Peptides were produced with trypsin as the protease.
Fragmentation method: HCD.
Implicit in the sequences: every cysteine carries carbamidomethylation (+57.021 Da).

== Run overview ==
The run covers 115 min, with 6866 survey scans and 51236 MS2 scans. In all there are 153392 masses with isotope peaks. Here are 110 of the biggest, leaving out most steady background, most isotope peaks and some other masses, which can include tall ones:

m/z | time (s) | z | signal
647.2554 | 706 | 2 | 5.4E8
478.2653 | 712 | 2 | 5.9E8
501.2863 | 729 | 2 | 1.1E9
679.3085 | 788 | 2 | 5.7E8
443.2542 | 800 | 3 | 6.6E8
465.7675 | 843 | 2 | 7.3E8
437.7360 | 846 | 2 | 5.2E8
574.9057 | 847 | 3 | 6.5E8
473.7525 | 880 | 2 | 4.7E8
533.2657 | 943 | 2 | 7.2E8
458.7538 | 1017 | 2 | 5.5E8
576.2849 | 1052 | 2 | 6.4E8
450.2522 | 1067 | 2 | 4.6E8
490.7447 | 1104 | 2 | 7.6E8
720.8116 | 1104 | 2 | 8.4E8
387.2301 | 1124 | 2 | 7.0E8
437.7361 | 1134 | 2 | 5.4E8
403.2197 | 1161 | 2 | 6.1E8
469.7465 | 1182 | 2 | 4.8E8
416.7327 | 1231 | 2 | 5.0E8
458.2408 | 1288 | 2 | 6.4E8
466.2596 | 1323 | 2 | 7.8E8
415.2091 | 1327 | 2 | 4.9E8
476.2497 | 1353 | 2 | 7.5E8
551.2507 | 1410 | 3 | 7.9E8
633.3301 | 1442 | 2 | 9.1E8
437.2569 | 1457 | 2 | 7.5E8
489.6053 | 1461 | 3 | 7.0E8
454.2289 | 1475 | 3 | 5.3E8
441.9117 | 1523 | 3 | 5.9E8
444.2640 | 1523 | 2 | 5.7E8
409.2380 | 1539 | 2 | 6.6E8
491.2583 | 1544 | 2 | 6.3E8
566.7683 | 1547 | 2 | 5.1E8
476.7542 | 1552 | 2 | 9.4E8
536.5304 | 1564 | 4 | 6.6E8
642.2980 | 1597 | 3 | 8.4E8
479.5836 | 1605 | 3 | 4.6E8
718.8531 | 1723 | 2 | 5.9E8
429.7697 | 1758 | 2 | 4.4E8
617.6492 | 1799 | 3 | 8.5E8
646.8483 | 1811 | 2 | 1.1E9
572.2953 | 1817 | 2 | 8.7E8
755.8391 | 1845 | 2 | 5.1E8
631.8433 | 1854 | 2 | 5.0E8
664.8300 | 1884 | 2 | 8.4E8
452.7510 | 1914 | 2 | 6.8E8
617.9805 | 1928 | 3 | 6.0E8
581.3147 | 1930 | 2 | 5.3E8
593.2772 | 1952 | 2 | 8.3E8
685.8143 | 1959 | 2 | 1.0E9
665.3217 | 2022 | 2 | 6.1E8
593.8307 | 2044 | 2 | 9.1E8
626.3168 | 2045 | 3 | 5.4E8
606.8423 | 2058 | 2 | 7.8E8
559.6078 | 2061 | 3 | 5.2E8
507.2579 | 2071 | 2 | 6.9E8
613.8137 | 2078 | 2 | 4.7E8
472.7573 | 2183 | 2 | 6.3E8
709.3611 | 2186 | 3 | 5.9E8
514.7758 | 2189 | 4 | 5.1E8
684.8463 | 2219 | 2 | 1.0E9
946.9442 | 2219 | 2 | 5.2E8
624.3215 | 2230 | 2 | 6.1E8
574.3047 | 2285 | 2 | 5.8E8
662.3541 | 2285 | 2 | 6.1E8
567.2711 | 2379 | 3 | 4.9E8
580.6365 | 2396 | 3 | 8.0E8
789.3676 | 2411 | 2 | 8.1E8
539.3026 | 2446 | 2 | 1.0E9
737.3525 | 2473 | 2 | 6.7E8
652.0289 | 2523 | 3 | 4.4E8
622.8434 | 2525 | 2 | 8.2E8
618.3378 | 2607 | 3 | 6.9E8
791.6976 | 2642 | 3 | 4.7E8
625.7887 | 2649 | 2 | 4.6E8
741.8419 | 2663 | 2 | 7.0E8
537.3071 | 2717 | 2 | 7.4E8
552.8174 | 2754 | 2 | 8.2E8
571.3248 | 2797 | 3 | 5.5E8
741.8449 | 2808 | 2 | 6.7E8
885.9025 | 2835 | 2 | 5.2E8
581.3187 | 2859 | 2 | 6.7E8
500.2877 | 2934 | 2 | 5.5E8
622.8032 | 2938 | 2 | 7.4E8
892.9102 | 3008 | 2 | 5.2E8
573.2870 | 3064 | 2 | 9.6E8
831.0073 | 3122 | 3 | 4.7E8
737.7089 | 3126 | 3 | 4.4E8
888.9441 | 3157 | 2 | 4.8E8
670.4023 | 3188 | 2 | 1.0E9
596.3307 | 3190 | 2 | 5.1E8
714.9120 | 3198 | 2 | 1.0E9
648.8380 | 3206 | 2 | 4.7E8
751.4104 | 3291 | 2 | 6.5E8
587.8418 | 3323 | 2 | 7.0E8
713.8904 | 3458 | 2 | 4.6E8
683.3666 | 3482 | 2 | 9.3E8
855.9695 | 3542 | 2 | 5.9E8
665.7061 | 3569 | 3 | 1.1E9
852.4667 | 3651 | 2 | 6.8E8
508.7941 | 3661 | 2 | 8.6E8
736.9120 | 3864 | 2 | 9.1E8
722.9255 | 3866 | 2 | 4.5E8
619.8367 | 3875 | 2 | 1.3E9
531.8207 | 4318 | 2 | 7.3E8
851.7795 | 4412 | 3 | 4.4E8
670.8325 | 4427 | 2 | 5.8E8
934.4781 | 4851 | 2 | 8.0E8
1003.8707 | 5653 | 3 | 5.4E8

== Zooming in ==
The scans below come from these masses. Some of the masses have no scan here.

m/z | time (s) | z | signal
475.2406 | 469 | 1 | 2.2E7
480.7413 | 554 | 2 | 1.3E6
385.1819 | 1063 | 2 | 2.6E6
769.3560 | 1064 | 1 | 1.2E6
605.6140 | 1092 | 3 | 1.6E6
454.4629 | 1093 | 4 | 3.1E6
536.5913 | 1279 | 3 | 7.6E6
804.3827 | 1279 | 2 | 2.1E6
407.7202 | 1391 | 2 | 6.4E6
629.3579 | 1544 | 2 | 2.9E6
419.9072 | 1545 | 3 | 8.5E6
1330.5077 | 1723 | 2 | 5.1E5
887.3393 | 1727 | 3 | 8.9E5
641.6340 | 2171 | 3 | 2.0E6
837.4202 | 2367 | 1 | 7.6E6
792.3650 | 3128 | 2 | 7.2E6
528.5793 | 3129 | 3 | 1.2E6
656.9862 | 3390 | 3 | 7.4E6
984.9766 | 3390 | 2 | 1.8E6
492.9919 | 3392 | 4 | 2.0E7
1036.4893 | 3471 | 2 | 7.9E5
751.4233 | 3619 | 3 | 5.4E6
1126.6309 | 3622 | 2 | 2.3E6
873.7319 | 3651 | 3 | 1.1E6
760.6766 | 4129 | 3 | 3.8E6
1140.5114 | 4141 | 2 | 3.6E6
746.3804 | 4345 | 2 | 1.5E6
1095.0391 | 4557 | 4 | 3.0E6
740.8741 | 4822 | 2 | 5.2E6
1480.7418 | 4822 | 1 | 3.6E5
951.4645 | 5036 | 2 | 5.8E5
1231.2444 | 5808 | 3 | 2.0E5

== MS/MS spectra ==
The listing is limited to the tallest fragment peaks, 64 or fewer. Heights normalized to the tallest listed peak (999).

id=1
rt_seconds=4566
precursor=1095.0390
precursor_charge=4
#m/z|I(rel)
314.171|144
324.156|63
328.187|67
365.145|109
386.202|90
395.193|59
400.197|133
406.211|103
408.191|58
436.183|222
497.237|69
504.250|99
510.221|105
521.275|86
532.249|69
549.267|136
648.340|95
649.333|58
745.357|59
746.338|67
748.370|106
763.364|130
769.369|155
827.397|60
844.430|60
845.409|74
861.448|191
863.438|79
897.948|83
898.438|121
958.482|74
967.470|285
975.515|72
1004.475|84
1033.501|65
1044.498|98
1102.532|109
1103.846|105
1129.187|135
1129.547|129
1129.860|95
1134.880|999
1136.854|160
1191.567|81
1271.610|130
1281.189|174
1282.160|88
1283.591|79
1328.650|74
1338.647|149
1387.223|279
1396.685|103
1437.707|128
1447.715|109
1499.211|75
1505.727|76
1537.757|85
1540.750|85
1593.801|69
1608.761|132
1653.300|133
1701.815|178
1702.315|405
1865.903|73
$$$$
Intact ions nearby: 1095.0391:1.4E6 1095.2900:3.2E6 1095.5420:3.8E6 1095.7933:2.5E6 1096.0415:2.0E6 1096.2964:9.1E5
Candidate: YSNALVDVLPPEADSSIQMLRPDEKPDISYGDIGGLDMQK 0.90
Peak labels:
- 314.17: internal-VDV
- 324.16: internal-PPE
- 328.19: internal-LVD
- 365.15: b(3)+
- 386.20: internal-SNAL
- 395.19: internal-PPEA
- 406.21: y(3)+
- 408.19: a(4)+
- 436.18: b(4)+
- 510.22: internal-PPEAD
- 521.28: a(5)+
- 532.25: b(5)-NH3+
- 549.27: b(5)+
- 648.34: b(6)+
- 745.36: y(20)+++
- 746.34: b(7)-NH3+
- 748.37: y(7)+
- 763.36: b(7)+
- 844.43: b(8)-H2O+
- 845.41: b(8)-NH3+
- 861.45: y(8)+
- 958.48: b(9)-NH3+
- 975.52: b(9)+
- 1033.50: y(10)+
- 1102.53: y(30)+++
- 1134.88: y(31)+++
- 1283.59: y(12)+
- 1396.69: y(13)+
- 1608.76: y(15)+
- 1653.30: y(30)++
- 1701.82: y(31)++
- 1702.32: y(31)++ isotope
- 1865.90: y(17)+

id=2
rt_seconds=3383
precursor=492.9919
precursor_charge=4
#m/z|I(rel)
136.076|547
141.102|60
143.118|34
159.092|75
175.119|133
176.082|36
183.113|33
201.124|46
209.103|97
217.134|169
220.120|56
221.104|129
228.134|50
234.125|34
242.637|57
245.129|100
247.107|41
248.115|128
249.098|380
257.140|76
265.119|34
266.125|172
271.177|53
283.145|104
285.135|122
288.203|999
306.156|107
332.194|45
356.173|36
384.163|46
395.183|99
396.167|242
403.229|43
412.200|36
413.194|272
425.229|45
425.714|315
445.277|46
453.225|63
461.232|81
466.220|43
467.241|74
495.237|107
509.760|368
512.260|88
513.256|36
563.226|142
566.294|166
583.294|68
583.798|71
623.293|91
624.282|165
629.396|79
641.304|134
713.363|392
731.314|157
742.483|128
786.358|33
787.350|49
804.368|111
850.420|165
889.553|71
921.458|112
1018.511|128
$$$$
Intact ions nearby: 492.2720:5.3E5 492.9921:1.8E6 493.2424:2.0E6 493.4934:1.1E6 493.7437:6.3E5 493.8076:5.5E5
Candidate: QHFVEYFPAHFYDLR 0.99
Peak labels:
- 136.08: imm Y
- 175.12: y(1)+
- 209.10: internal-AH
- 217.13: internal-FP-CO
- 245.13: internal-FP
- 248.12: b(2)-H2O+
- 249.10: b(2)-NH3+
- 257.14: internal-HF-CO
- 266.13: b(2)+
- 271.18: y(2)-NH3+
- 285.14: internal-HF
- 288.20: y(2)+
- 306.16: internal-PAH
- 356.17: internal-AHF
- 395.18: b(3)-H2O+
- 396.17: b(3)-NH3+
- 403.23: y(3)+
- 413.19: b(3)+
- 425.71: y(6)++
- 453.23: internal-FPAH
- 461.23: y(7)++
- 495.24: b(4)-NH3+
- 509.76: y(8)++
- 512.26: b(4)+
- 563.23: internal-HFYD
- 566.29: y(4)+
- 583.29: y(9)++
- 583.80: y(9)++ isotope
- 623.29: b(5)-H2O+
- 624.28: b(5)-NH3+
- 641.30: b(5)+
- 713.36: y(5)+
- 731.31: internal-PAHFYD
- 786.36: b(6)-H2O+
- 804.37: b(6)+
- 850.42: y(6)+
- 921.46: y(7)+
- 1018.51: y(8)+

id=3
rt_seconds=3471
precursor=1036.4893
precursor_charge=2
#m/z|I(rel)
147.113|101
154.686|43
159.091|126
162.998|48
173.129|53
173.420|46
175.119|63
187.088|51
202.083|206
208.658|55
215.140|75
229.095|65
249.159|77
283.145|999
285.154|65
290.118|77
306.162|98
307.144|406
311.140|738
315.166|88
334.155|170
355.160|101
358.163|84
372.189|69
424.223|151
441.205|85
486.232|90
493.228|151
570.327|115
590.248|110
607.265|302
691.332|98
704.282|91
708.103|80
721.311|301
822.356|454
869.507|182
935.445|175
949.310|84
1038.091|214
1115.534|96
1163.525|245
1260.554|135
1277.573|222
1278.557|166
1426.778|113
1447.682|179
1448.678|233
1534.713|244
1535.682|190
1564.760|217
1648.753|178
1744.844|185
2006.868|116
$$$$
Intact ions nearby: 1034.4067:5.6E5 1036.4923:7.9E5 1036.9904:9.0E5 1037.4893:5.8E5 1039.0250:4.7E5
Candidate: FYLNSGLNNNLTNNWCK 0.99
Peak labels:
- 147.11: y(1)+
- 159.09: imm W
- 202.08: internal-NS
- 215.14: internal-LT
- 229.10: internal-NN
- 283.15: a(2)+
- 285.15: internal-GLN
- 290.12: y(2)-NH3+
- 307.14: y(2)+
- 311.14: b(2)+
- 315.17: internal-LNS
- 372.19: internal-LNSG
- 424.22: b(3)+
- 493.23: y(3)+
- 590.25: y(4)-NH3+
- 607.27: y(4)+
- 704.28: y(5)-NH3+
- 721.31: y(5)+
- 822.36: y(6)+
- 935.45: y(7)+
- 1163.53: y(9)+
- 1260.55: y(10)-NH3+
- 1277.57: y(10)+
- 1447.68: y(12)+
- 1448.68: b(13)-NH3+
- 1534.71: y(13)+
- 1648.75: y(14)+

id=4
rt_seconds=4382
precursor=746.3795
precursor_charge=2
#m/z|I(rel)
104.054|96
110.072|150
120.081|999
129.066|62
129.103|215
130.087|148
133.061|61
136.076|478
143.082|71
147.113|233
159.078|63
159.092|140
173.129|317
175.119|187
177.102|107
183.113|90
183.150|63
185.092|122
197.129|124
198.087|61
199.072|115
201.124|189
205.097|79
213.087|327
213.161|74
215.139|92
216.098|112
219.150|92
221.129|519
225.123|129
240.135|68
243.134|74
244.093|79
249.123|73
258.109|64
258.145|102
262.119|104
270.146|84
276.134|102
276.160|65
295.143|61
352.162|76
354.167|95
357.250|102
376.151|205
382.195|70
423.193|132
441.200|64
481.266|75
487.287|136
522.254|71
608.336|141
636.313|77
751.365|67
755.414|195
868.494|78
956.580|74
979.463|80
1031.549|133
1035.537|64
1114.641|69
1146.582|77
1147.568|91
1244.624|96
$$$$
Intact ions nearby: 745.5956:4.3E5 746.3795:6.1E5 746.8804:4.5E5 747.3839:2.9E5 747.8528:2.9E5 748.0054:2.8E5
Candidate: TFPDYLFFQVSK 0.99
Peak labels:
- 120.08: imm F
- 129.10: y(1)-H2O+
- 130.09: y(1)-NH3+
- 136.08: imm Y
- 147.11: y(1)+
- 221.13: a(2)+
- 249.12: b(2)+
- 376.15: internal-PDY
- 608.34: y(5)+
- 755.41: y(6)+
- 868.49: y(7)+
- 1031.55: y(8)+
- 1146.58: y(9)+

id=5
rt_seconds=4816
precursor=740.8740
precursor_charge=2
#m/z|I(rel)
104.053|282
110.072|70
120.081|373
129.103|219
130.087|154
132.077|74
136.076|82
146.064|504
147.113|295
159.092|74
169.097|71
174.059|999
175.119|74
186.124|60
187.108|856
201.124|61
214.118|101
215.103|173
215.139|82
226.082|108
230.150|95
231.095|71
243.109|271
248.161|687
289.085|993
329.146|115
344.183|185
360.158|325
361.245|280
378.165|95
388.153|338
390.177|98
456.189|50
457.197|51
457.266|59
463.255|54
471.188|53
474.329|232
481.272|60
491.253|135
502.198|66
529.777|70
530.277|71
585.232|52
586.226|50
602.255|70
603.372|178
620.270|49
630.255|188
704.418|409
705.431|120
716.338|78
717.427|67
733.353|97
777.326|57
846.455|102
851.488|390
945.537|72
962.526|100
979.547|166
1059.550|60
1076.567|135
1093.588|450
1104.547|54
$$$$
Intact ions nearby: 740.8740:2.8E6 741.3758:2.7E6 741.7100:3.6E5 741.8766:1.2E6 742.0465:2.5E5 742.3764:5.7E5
Candidate: (+42.01)-MDVNQFTELITK 0.99
Peak labels:
- 104.05: imm M
- 120.08: imm F
- 129.10: y(1)-H2O+
- 130.09: y(1)-NH3+
- 146.06: a(1)+
- 147.11: y(1)+
- 174.06: b(1)+
- 186.12: internal-VN-CO
- 187.11: internal-DV-CO
- 214.12: internal-VN
- 215.10: internal-DV
- 215.14: internal-IT
- 230.15: y(2)-H2O+
- 243.11: internal-NQ
- 248.16: y(2)+
- 289.09: b(2)+
- 329.15: internal-DVN
- 344.18: internal-TEL
- 360.16: a(3)+
- 361.25: y(3)+
- 378.17: internal-FTE
- 388.15: b(3)+
- 390.18: internal-NQF
- 457.27: internal-TELI
- 474.33: y(4)+
- 481.27: y(8)-H2O++
- 491.25: internal-FTEL
- 502.20: b(4)+
- 603.37: y(5)+
- 630.26: b(5)+
- 704.42: y(6)+
- 777.33: b(6)+
- 851.49: y(7)+
- 962.53: y(8)-NH3+
- 979.55: y(8)+
- 1076.57: y(9)-NH3+
- 1093.59: y(9)+

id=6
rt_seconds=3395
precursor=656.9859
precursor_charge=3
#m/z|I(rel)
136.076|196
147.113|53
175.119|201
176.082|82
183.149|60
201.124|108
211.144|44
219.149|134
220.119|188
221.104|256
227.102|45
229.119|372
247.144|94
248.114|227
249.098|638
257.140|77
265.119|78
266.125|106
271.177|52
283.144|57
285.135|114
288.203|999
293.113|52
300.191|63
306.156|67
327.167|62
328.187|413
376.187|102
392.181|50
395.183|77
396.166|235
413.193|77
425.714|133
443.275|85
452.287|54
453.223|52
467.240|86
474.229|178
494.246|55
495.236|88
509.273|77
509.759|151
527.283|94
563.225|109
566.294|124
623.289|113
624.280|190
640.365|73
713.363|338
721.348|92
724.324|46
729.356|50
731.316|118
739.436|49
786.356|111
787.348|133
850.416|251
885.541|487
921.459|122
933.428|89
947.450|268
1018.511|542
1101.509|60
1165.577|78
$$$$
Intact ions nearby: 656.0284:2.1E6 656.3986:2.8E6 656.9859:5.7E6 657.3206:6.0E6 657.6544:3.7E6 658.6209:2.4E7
Same neutral mass as scan 2, in a different charge state and at about the same time. Shared peaks include that scan's y(2)+, y(4)+, y(5)+, y(6)+, y(6)++, y(7)+, y(8)+ and y(8)++.
Candidate: QHFVEYFPAHFYDLR 0.99
Peak labels:
- 136.08: imm Y
- 175.12: y(1)+
- 201.12: internal-VE-CO
- 219.15: internal-FV-CO
- 229.12: internal-VE
- 247.14: internal-FV
- 248.11: b(2)-H2O+
- 249.10: b(2)-NH3+
- 257.14: internal-HF-CO
- 265.12: internal-EY-CO
- 266.13: b(2)+
- 271.18: y(2)-NH3+
- 285.14: internal-HF
- 288.20: y(2)+
- 293.11: internal-EY
- 306.16: internal-PAH
- 376.19: internal-FVE
- 392.18: internal-VEY
- 395.18: b(3)-H2O+
- 396.17: b(3)-NH3+
- 413.19: b(3)+
- 425.71: y(6)++
- 453.22: internal-FPAH
- 494.25: b(4)-H2O+
- 495.24: b(4)-NH3+
- 509.76: y(8)++
- 563.23: internal-HFYD
- 566.29: y(4)+
- 623.29: b(5)-H2O+
- 624.28: b(5)-NH3+
- 713.36: y(5)+
- 731.32: internal-PAHFYD
- 786.36: b(6)-H2O+
- 787.35: b(6)-NH3+
- 850.42: y(6)+
- 921.46: y(7)+
- 933.43: b(7)-H2O+
- 1018.51: y(8)+
- 1101.51: b(9)-H2O+
- 1165.58: y(9)+

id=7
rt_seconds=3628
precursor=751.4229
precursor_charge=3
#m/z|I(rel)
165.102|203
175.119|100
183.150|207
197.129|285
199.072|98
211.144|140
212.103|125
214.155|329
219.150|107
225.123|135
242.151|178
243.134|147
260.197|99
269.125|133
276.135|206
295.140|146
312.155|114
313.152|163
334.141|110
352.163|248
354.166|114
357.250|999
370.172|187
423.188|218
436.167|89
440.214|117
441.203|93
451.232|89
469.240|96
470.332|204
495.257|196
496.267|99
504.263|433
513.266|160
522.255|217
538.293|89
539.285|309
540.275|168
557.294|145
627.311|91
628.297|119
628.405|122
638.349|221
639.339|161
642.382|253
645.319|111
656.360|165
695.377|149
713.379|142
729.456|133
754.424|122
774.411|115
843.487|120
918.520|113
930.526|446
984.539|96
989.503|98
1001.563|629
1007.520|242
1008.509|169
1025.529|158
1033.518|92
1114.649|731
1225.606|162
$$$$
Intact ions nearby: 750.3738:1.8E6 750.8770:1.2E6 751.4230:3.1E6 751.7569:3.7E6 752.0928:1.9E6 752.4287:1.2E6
Candidate: QIESVVGPNTIIASNTSALPIK 0.99
Peak labels:
- 183.15: internal-LP-CO
- 211.14: internal-LP
- 212.10: internal-PN
- 214.16: a(2)+
- 225.12: b(2)-NH3+
- 242.15: b(2)+
- 243.13: internal-IE
- 260.20: y(2)+
- 269.13: internal-GPN
- 295.14: internal-PNT-H2O
- 313.15: internal-PNT
- 354.17: b(3)-NH3+
- 357.25: y(3)+
- 370.17: internal-GPNT
- 440.21: b(4)-H2O+
- 441.20: b(4)-NH3+
- 470.33: y(4)+
- 539.29: b(5)-H2O+
- 557.29: b(5)+
- 628.41: y(6)+
- 638.35: b(6)-H2O+
- 639.34: b(6)-NH3+
- 656.36: b(6)+
- 695.38: b(7)-H2O+
- 713.38: b(7)+
- 729.46: y(7)+
- 843.49: y(8)+
- 930.53: y(9)+
- 984.54: y(10)-NH3+
- 1001.56: y(10)+
- 1007.52: b(10)-H2O+
- 1008.51: b(10)-NH3+
- 1025.53: b(10)+
- 1114.65: y(11)+

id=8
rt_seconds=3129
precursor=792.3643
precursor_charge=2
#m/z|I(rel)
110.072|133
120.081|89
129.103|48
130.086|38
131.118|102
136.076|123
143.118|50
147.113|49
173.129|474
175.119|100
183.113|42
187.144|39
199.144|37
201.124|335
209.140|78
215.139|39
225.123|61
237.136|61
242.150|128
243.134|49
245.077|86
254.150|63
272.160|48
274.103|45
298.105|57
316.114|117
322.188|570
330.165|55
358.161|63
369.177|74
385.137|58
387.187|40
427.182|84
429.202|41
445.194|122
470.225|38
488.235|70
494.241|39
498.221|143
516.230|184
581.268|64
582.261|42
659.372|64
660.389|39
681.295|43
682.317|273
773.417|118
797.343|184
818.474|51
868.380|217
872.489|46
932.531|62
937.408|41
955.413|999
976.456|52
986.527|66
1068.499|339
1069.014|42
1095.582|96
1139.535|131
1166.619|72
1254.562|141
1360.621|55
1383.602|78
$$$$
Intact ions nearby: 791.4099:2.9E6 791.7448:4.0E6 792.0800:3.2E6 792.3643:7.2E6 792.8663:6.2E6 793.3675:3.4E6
Candidate: SLEDAISADTSGDFR 0.99
Peak labels:
- 120.08: imm F
- 173.13: a(2)+
- 175.12: y(1)+
- 183.11: b(2)-H2O+
- 201.12: b(2)+
- 215.14: internal-LE-CO
- 225.12: internal-LE-H2O
- 243.13: internal-LE
- 245.08: internal-ED
- 254.15: internal-AIS-H2O
- 272.16: internal-AIS
- 274.10: internal-SAD
- 298.11: internal-EDA-H2O
- 316.11: internal-EDA
- 322.19: y(2)+
- 330.17: b(3)+
- 358.16: internal-LED
- 387.19: internal-DAIS
- 427.18: b(4)-H2O+
- 429.20: internal-LEDA
- 445.19: b(4)+
- 488.24: a(5)+
- 494.24: y(4)+
- 498.22: b(5)-H2O+
- 516.23: b(5)+
- 581.27: y(5)+
- 682.32: y(6)+
- 797.34: y(7)+
- 868.38: y(8)+
- 937.41: y(9)-H2O+
- 955.41: y(9)+
- 1068.50: y(10)+
- 1139.54: y(11)+
- 1254.56: y(12)+
- 1383.60: y(13)+
Likely also present: LQESEVHSVYTLNVNGQEVVK, charge 3, m/z 791.41; its peaks: y(1)+ 147.11, b(2)+ 242.15, y(6)+ 659.37, y(7)+ 773.42, y(8)+ 872.49, y(9)+ 986.53

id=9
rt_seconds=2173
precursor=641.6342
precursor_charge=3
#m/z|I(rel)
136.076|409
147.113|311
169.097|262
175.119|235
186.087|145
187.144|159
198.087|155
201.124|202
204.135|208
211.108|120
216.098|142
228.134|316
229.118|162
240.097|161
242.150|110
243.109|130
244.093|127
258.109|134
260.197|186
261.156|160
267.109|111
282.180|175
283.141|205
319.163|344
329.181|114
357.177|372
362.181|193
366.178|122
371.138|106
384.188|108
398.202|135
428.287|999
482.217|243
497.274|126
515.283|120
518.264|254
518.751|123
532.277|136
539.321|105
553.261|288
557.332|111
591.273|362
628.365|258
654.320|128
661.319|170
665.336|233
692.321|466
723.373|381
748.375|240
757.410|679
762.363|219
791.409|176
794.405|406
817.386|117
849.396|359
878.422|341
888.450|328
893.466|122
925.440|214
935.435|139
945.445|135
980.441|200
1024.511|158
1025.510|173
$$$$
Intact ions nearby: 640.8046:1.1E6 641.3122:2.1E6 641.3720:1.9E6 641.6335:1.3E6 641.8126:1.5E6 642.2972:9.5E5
Candidate: GAGGFGSTGQNTMEAEPALK 0.90
Peak labels:
- 147.11: y(1)+
- 186.09: b(3)+
- 243.11: b(4)+
- 260.20: y(2)+
- 282.18: internal-PAL
- 428.29: y(4)+
- 539.32: y(5)-H2O+
- 557.33: y(5)+
- 628.37: y(6)+
- 757.41: y(7)+
- 888.45: y(8)+
Likely also present: VQTSVPANTFSVTGSADNK, charge 3, m/z 641.66; its peaks: b(2)+ 228.13, y(2)+ 261.16, b(3)+ 329.18, b(5)+ 515.28, y(6)+ 591.27, y(7)+ 692.32, y(9)+ 878.42

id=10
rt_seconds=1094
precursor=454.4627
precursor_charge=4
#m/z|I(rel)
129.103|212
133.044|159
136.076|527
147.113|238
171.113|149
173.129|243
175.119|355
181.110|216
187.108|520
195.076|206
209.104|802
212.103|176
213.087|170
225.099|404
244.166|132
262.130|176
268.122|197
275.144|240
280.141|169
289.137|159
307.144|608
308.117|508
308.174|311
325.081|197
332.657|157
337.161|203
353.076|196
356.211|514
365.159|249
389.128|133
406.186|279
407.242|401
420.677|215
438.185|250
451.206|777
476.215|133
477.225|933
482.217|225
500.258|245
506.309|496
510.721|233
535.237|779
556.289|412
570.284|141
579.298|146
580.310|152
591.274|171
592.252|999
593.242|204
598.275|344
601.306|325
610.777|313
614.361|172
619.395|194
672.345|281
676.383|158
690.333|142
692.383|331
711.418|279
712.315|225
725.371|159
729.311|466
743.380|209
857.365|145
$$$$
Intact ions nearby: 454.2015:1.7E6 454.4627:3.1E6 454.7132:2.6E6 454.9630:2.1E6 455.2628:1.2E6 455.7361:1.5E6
Candidate: QELSHSLYQHDAACR 0.99
Peak labels:
- 133.04: imm C(cam)
- 136.08: imm Y
- 175.12: y(1)+
- 289.14: b(5)-H2O++
- 332.66: b(6)-H2O++
- 365.16: y(6)++
- 406.19: y(3)+
- 420.68: y(7)-NH3++
- 477.23: y(4)+
- 482.22: y(12)+++
- 510.72: y(8)++
- 592.25: y(5)+
- 610.78: y(10)++
- 729.31: y(6)+
- 857.37: y(7)+

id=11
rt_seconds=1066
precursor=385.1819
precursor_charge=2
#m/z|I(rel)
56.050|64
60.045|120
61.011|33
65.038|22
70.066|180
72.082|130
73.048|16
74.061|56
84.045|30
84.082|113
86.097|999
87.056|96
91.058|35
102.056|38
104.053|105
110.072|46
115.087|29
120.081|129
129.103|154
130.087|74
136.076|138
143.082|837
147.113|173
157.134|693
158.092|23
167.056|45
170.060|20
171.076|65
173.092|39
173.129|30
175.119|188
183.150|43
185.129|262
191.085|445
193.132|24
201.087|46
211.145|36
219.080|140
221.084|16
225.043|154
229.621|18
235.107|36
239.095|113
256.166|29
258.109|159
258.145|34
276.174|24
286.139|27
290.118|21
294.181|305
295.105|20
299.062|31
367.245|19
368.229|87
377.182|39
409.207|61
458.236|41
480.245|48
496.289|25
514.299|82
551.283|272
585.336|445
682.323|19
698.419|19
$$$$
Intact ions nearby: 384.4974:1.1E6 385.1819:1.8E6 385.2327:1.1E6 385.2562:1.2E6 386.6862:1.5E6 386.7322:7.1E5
Candidate: SMAADFK 0.99
Peak labels:
- 60.05: a(1)+
- 84.08: imm K-NH3
- 104.05: imm M
- 120.08: imm F
- 129.10: y(1)-H2O+
- 130.09: y(1)-NH3+
- 147.11: y(1)+
- 191.09: a(2)+
- 219.08: b(2)+
- 258.11: internal-AAD
- 290.12: b(3)+
- 294.18: y(2)+
- 409.21: y(3)+
- 480.25: y(4)+
- 551.28: y(5)+
- 682.32: y(6)+

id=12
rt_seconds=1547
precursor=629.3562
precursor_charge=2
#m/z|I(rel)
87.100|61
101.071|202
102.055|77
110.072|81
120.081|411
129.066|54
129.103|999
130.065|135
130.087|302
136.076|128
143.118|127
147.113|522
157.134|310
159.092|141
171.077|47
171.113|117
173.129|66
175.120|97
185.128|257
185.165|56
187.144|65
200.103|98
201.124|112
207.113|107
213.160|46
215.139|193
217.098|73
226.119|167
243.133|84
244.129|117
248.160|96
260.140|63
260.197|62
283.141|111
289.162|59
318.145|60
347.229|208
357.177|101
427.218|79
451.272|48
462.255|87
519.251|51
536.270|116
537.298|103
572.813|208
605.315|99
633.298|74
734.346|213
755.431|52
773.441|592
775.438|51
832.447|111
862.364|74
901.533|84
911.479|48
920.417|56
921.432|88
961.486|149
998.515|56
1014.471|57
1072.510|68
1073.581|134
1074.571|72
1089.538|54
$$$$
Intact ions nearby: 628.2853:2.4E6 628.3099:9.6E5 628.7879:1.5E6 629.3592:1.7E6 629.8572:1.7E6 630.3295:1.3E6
Candidate: LAGDKPTLDSLK 0.99
Peak labels:
- 129.10: y(1)-H2O+
- 130.09: y(1)-NH3+
- 147.11: y(1)+
- 157.13: a(2)+
- 185.13: b(2)+
- 260.20: y(2)+
- 347.23: y(3)+
- 357.18: b(4)+
- 427.22: internal-PTLD
- 451.27: y(8)++
- 462.26: y(4)+
- 537.30: y(10)++
- 572.81: y(11)++
- 755.43: y(7)-H2O+
- 773.44: y(7)+
- 901.53: y(8)+
- 911.48: b(9)+
- 998.52: b(10)+
- 1073.58: y(10)+

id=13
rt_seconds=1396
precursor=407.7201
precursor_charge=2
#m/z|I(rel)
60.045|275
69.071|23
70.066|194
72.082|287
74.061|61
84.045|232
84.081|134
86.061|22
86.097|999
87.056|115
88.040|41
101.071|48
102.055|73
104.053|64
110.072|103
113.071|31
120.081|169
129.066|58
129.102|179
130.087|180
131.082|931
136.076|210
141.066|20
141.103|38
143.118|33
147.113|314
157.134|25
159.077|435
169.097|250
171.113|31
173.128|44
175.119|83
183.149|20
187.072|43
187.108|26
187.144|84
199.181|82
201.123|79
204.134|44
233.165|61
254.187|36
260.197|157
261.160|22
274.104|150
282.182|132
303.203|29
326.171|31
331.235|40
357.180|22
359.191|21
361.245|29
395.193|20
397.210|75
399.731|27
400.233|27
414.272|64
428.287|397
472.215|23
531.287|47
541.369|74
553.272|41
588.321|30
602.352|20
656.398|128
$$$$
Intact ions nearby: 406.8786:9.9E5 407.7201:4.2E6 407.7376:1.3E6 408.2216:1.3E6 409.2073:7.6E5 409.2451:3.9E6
Candidate: DADVPGLK 0.35 or anything else 0.65
Peak labels:
- 70.07: imm P
- 72.08: imm V
- 84.08: imm K-NH3
- 86.10: imm L/I
- 88.04: a(1)+
- 129.10: y(1)-H2O+
- 130.09: y(1)-NH3+
- 147.11: y(1)+
- 159.08: a(2)+
- 187.07: b(2)+
- 260.20: y(2)+
- 274.10: a(3)+
- 414.27: y(4)+

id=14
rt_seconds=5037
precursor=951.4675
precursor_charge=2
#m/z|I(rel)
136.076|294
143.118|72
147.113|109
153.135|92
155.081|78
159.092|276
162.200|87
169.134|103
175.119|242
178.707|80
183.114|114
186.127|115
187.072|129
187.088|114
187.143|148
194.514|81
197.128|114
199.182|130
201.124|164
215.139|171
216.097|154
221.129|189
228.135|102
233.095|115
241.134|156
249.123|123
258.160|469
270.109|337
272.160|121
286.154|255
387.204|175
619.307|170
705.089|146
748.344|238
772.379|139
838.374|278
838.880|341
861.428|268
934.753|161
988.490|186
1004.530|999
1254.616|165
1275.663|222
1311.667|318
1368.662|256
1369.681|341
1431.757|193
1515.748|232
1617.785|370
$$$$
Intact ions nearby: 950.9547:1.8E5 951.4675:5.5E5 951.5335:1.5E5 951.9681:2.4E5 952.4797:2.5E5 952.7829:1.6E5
Candidate: WVTFGGSYPGSLAAWFR 0.90
Peak labels:
- 136.08: imm Y
- 159.09: imm W
- 175.12: y(1)+
- 258.16: a(2)+
- 272.16: internal-SLA
- 286.15: b(2)+
- 387.20: b(3)+
- 619.31: y(11)-NH3++
- 1004.53: y(9)+
- 1254.62: y(11)+
- 1311.67: y(12)+
- 1368.66: y(13)+
- 1515.75: y(14)+

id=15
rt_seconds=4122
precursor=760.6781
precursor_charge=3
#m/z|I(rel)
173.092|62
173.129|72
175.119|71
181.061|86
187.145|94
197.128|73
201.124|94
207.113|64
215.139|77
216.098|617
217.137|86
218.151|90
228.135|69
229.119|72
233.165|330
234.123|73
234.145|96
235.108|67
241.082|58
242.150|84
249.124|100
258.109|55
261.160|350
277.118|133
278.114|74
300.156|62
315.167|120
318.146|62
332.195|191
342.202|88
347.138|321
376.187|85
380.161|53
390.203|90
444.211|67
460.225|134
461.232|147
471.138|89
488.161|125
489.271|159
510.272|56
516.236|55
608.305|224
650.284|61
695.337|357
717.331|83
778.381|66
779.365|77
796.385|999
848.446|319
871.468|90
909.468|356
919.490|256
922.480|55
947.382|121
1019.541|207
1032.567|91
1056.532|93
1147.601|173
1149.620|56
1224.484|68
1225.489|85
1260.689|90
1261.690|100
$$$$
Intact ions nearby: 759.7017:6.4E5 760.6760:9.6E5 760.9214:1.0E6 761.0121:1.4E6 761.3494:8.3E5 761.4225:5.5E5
Candidate: SQMIQEDDYNFITSFENAK 0.99
Peak labels:
- 187.15: internal-IT-CO
- 197.13: internal-IT-H2O
- 201.12: y(2)-NH3+
- 207.11: internal-SF-CO
- 215.14: internal-IT
- 216.10: b(2)+
- 218.15: y(2)+
- 235.11: internal-SF
- 242.15: internal-IQ
- 249.12: internal-FE-CO
- 258.11: internal-QE
- 277.12: internal-FE
- 278.11: internal-YN
- 315.17: y(3)-NH3+
- 332.20: y(3)+
- 347.14: b(3)+
- 444.21: y(4)-NH3+
- 460.23: b(4)+
- 461.23: y(4)+
- 488.16: internal-QEDD
- 608.31: y(5)+
- 695.34: y(6)+
- 717.33: b(6)+
- 778.38: y(7)-H2O+
- 779.37: y(7)-NH3+
- 796.39: y(7)+
- 909.47: y(8)+
- 947.38: b(8)+
- 1056.53: y(9)+
- 1224.48: b(10)+
- 1225.49: b(10)+ isotope
Likely also present: FLIDLASGGTAAAVSK, charge 2, m/z 760.92; its peaks: y(2)+ 234.15, b(2)+ 261.16, b(4)+ 489.27, y(10)+ 848.45, y(11)+ 919.49, y(12)+ 1032.57, y(13)+ 1147.60, y(14)+ 1260.69

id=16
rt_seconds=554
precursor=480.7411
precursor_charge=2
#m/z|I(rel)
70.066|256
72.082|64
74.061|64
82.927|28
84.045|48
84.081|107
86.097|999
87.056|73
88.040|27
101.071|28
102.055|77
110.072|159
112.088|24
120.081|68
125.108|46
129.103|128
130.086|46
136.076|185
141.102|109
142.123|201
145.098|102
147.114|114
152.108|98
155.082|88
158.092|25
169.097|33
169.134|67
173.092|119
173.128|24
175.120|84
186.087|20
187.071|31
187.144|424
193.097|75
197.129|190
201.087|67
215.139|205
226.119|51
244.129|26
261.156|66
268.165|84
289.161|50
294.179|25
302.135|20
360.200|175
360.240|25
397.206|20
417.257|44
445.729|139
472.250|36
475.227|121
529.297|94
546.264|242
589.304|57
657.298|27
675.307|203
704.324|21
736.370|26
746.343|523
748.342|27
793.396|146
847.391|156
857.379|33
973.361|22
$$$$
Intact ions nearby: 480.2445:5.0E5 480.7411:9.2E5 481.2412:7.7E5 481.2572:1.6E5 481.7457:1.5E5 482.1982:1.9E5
Candidate: LTAEADANR 0.99
Peak labels:
- 74.06: imm T
- 84.05: imm E-H2O
- 86.10: imm L/I
- 87.06: imm N
- 88.04: imm D
- 102.06: imm E
- 112.09: imm R-NH3
- 145.10: internal-TA-CO
- 155.08: internal-TA-H2O
- 158.09: y(1)-NH3+
- 173.09: internal-TA
- 175.12: y(1)+
- 186.09: internal-AN
- 187.07: internal-AD
- 187.14: a(2)+
- 197.13: b(2)-H2O+
- 201.09: internal-AE
- 215.14: b(2)+
- 268.17: b(3)-H2O+
- 289.16: y(2)+
- 302.14: internal-TAE
- 360.20: y(3)+
- 397.21: b(4)-H2O+
- 475.23: y(4)+
- 546.26: y(5)+
- 657.30: y(6)-H2O+
- 675.31: y(6)+
- 746.34: y(7)+
- 847.39: y(8)+

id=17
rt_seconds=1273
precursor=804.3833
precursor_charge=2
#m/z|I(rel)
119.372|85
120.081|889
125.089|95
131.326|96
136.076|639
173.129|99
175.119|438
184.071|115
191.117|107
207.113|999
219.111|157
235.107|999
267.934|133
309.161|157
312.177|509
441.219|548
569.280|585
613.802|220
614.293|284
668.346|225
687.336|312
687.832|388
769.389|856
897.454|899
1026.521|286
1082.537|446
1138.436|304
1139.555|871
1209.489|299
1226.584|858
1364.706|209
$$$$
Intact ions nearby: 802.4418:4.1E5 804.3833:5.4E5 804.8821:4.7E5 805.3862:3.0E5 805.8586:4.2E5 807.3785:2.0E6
Candidate: YAFSGGQQTVQEHR 0.99
Peak labels:
- 120.08: imm F
- 136.08: imm Y
- 175.12: y(1)+
- 191.12: internal-AF-CO
- 207.11: a(2)+
- 219.11: internal-AF
- 235.11: b(2)+
- 312.18: y(2)+
- 441.22: y(3)+
- 569.28: y(4)+
- 613.80: y(11)++
- 668.35: y(5)+
- 687.34: y(12)++
- 687.83: y(12)++ isotope
- 769.39: y(6)+
- 897.45: y(7)+
- 1082.54: y(9)+
- 1139.56: y(10)+
- 1226.58: y(11)+

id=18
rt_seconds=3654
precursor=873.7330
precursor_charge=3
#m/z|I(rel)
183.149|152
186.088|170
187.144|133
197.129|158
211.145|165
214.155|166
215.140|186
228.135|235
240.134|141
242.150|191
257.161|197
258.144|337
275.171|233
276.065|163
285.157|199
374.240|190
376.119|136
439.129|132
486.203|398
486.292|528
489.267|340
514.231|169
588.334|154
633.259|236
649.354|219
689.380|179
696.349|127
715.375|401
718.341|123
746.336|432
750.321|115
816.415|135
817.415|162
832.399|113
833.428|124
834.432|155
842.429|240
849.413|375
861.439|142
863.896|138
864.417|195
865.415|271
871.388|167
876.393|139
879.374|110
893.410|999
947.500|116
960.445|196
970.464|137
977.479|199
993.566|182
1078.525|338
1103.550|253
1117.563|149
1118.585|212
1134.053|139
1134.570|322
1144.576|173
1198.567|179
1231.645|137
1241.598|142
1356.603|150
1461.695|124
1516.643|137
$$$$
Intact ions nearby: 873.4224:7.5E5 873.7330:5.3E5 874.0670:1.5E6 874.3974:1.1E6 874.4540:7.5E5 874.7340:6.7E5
Candidate: KEDMEIFPLCDYTQCTVDVQK 0.99
Peak labels:
- 183.15: internal-PL-CO
- 211.15: internal-PL
- 228.14: internal-VQ
- 240.13: b(2)-H2O+
- 257.16: y(2)-H2O+
- 258.14: b(2)+
- 275.17: y(2)+
- 276.07: internal-CD
- 374.24: y(3)+
- 376.12: internal-EDM
- 439.13: internal-CDY
- 486.20: b(4)-H2O+
- 489.27: y(4)+
- 588.33: y(5)+
- 633.26: b(5)+
- 689.38: y(6)+
- 718.34: a(6)+
- 746.34: b(6)+
- 750.32: y(12)-NH3++
- 832.40: y(7)-NH3+
- 849.41: y(7)+
- 863.90: y(14)++
- 865.42: a(7)+
- 876.39: b(7)-NH3+
- 893.41: b(7)+
- 960.45: y(8)-NH3+
- 977.48: y(8)+
- 1078.53: y(9)+
- 1103.55: b(9)+
- 1241.60: y(10)+
- 1356.60: y(11)+
- 1516.64: y(12)+

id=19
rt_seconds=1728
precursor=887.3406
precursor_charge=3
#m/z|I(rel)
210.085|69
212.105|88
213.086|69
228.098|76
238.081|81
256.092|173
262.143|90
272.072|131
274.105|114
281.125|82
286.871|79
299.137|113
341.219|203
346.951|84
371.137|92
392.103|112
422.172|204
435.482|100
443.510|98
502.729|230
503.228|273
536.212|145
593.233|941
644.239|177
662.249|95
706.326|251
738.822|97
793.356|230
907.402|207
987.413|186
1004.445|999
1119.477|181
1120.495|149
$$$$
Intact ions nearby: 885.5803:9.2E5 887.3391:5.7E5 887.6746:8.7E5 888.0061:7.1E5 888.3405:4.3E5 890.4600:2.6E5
Candidate: DGTECVECACSGNTDPNSIGNCDK 0.90
Peak labels:
- 212.11: internal-PN
- 213.09: internal-DP
- 256.09: b(3)-H2O+
- 262.14: y(2)+
- 274.11: b(3)+
- 281.13: internal-PNS-H2O
- 299.14: internal-PNS
- 422.17: y(3)+
- 502.73: y(9)++
- 503.23: y(9)++ isotope
- 536.21: y(4)+
- 593.23: y(5)+
- 644.24: b(6)-H2O+
- 662.25: b(6)+
- 706.33: y(6)+
- 793.36: y(7)+
- 907.40: y(8)+
- 987.41: y(9)-NH3+
- 1004.45: y(9)+
- 1119.48: y(10)+

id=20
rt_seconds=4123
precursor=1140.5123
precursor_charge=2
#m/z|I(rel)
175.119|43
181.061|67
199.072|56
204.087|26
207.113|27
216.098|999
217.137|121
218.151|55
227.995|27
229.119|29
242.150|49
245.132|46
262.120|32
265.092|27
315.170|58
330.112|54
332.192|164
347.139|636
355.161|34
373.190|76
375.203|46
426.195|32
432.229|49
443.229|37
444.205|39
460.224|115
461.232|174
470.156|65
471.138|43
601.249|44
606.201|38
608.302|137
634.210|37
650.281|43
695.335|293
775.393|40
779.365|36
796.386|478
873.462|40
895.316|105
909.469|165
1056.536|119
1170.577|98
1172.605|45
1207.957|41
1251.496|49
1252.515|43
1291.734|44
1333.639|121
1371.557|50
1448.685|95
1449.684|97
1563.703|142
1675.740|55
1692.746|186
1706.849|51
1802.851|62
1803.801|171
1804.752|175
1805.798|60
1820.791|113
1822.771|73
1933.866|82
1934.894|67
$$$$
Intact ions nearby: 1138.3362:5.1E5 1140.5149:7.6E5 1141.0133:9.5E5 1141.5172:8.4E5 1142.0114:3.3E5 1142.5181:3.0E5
Same neutral mass as scan 15, at another charge and at about the same time. Recurring here: that scan's y(2)+, y(3)+, y(4)+, y(5)+, y(6)+, y(7)+, y(8)+ and y(9)+.
Candidate: SQMIQEDDYNFITSFENAK 0.99
Peak labels:
- 199.07: b(2)-NH3+
- 216.10: b(2)+
- 217.14: internal-MI-CO
- 218.15: y(2)+
- 242.15: internal-IQ
- 245.13: internal-MI
- 262.12: internal-NF
- 315.17: y(3)-NH3+
- 330.11: b(3)-NH3+
- 332.19: y(3)+
- 347.14: b(3)+
- 373.19: internal-QMI
- 375.20: internal-NFI
- 432.23: a(4)+
- 443.23: y(4)-H2O+
- 444.21: y(4)-NH3+
- 460.22: b(4)+
- 461.23: y(4)+
- 608.30: y(5)+
- 695.34: y(6)+
- 779.37: y(7)-NH3+
- 796.39: y(7)+
- 909.47: y(8)+
- 1056.54: y(9)+
- 1170.58: y(10)+
- 1333.64: y(11)+
- 1371.56: b(11)+
- 1448.69: y(12)+
- 1449.68: y(12)+ isotope
- 1563.70: y(13)+
- 1675.74: y(14)-NH3+
- 1692.75: y(14)+
- 1803.80: y(15)-NH3+
- 1820.79: y(15)+
- 1933.87: y(16)+

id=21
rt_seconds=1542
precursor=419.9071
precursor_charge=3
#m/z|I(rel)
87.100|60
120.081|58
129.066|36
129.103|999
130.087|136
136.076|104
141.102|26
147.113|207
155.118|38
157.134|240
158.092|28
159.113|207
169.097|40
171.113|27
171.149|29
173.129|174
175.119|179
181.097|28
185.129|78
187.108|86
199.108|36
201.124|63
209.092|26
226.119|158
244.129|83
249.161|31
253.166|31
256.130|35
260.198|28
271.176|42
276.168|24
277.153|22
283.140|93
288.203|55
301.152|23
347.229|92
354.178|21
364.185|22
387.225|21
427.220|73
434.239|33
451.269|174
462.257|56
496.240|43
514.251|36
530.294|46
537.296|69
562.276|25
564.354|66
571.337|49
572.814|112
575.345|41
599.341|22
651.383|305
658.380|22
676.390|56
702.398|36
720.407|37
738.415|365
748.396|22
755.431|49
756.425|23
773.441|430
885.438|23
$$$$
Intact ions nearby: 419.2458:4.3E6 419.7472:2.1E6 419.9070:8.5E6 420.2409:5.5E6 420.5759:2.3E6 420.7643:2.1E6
Same neutral mass as scan 12, in a different charge state and at about the same time. Recurring here: scan 12's y(1)+, y(2)+, y(3)+, y(4)+, y(7)+, y(8)++, y(10)++ and y(11)++.
Candidate: LAGDKPTLDSLK 0.99
Peak labels:
- 129.10: y(1)-H2O+
- 130.09: y(1)-NH3+
- 147.11: y(1)+
- 157.13: a(2)+
- 185.13: b(2)+
- 260.20: y(2)+
- 301.15: internal-GDK
- 347.23: y(3)+
- 387.23: y(7)++
- 427.22: internal-PTLD
- 451.27: y(8)++
- 462.26: y(4)+
- 514.25: internal-PTLDS
- 537.30: y(10)++
- 572.81: y(11)++
- 575.35: y(5)+
- 658.38: y(6)-H2O+
- 676.39: y(6)+
- 755.43: y(7)-H2O+
- 773.44: y(7)+

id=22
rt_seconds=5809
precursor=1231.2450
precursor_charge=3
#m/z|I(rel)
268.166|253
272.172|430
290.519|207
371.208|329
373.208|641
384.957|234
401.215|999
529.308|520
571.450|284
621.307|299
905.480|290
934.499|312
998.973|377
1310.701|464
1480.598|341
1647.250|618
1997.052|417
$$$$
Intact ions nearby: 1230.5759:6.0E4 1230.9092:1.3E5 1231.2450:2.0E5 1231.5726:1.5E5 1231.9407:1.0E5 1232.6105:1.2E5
Candidate: MPGISAEESGETQTFETEDDILDFLEYLKPER via the M+2 peak 0.60 or anything else 0.40
Peak labels:
- 268.17: internal-PGI
- 401.22: y(3)+
- 529.31: y(4)+
- 934.50: y(7)+

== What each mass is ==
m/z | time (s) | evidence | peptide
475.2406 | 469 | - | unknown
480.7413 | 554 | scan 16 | LTAEADANR
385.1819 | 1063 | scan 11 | SMAADFK
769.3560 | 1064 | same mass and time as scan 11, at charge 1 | SMAADFK
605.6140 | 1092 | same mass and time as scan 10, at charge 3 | QELSHSLYQHDAACR
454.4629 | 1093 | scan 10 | QELSHSLYQHDAACR
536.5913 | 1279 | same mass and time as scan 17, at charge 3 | YAFSGGQQTVQEHR
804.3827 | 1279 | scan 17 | YAFSGGQQTVQEHR
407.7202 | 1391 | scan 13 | DADVPGLK (only a guess)
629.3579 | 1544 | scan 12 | LAGDKPTLDSLK
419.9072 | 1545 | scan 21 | LAGDKPTLDSLK
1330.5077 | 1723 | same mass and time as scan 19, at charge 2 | DGTECVECACSGNTDPNSIGNCDK
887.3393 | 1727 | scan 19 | DGTECVECACSGNTDPNSIGNCDK
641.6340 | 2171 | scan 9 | GAGGFGSTGQNTMEAEPALK
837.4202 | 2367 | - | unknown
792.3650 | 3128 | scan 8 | SLEDAISADTSGDFR
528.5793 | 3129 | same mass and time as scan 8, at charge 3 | SLEDAISADTSGDFR
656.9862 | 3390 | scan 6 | QHFVEYFPAHFYDLR
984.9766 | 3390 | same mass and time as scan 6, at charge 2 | QHFVEYFPAHFYDLR
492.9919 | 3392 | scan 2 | QHFVEYFPAHFYDLR
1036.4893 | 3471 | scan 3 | FYLNSGLNNNLTNNWCK
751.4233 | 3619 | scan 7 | QIESVVGPNTIIASNTSALPIK
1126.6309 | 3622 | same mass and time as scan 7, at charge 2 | QIESVVGPNTIIASNTSALPIK
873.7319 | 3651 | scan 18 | KEDMEIFPLCDYTQCTVDVQK
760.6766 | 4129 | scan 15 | SQMIQEDDYNFITSFENAK
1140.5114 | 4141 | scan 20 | SQMIQEDDYNFITSFENAK
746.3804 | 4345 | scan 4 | TFPDYLFFQVSK
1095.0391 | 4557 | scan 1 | YSNALVDVLPPEADSSIQMLRPDEKPDISYGDIGGLDMQK
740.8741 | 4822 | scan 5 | (+42.01)-MDVNQFTELITK
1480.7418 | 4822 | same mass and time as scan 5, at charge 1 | (+42.01)-MDVNQFTELITK
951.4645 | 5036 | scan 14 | WVTFGGSYPGSLAAWFR
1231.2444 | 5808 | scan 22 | MPGISAEESGETQTFETEDDILDFLEYLKPER via the M+2 peak (uncertain)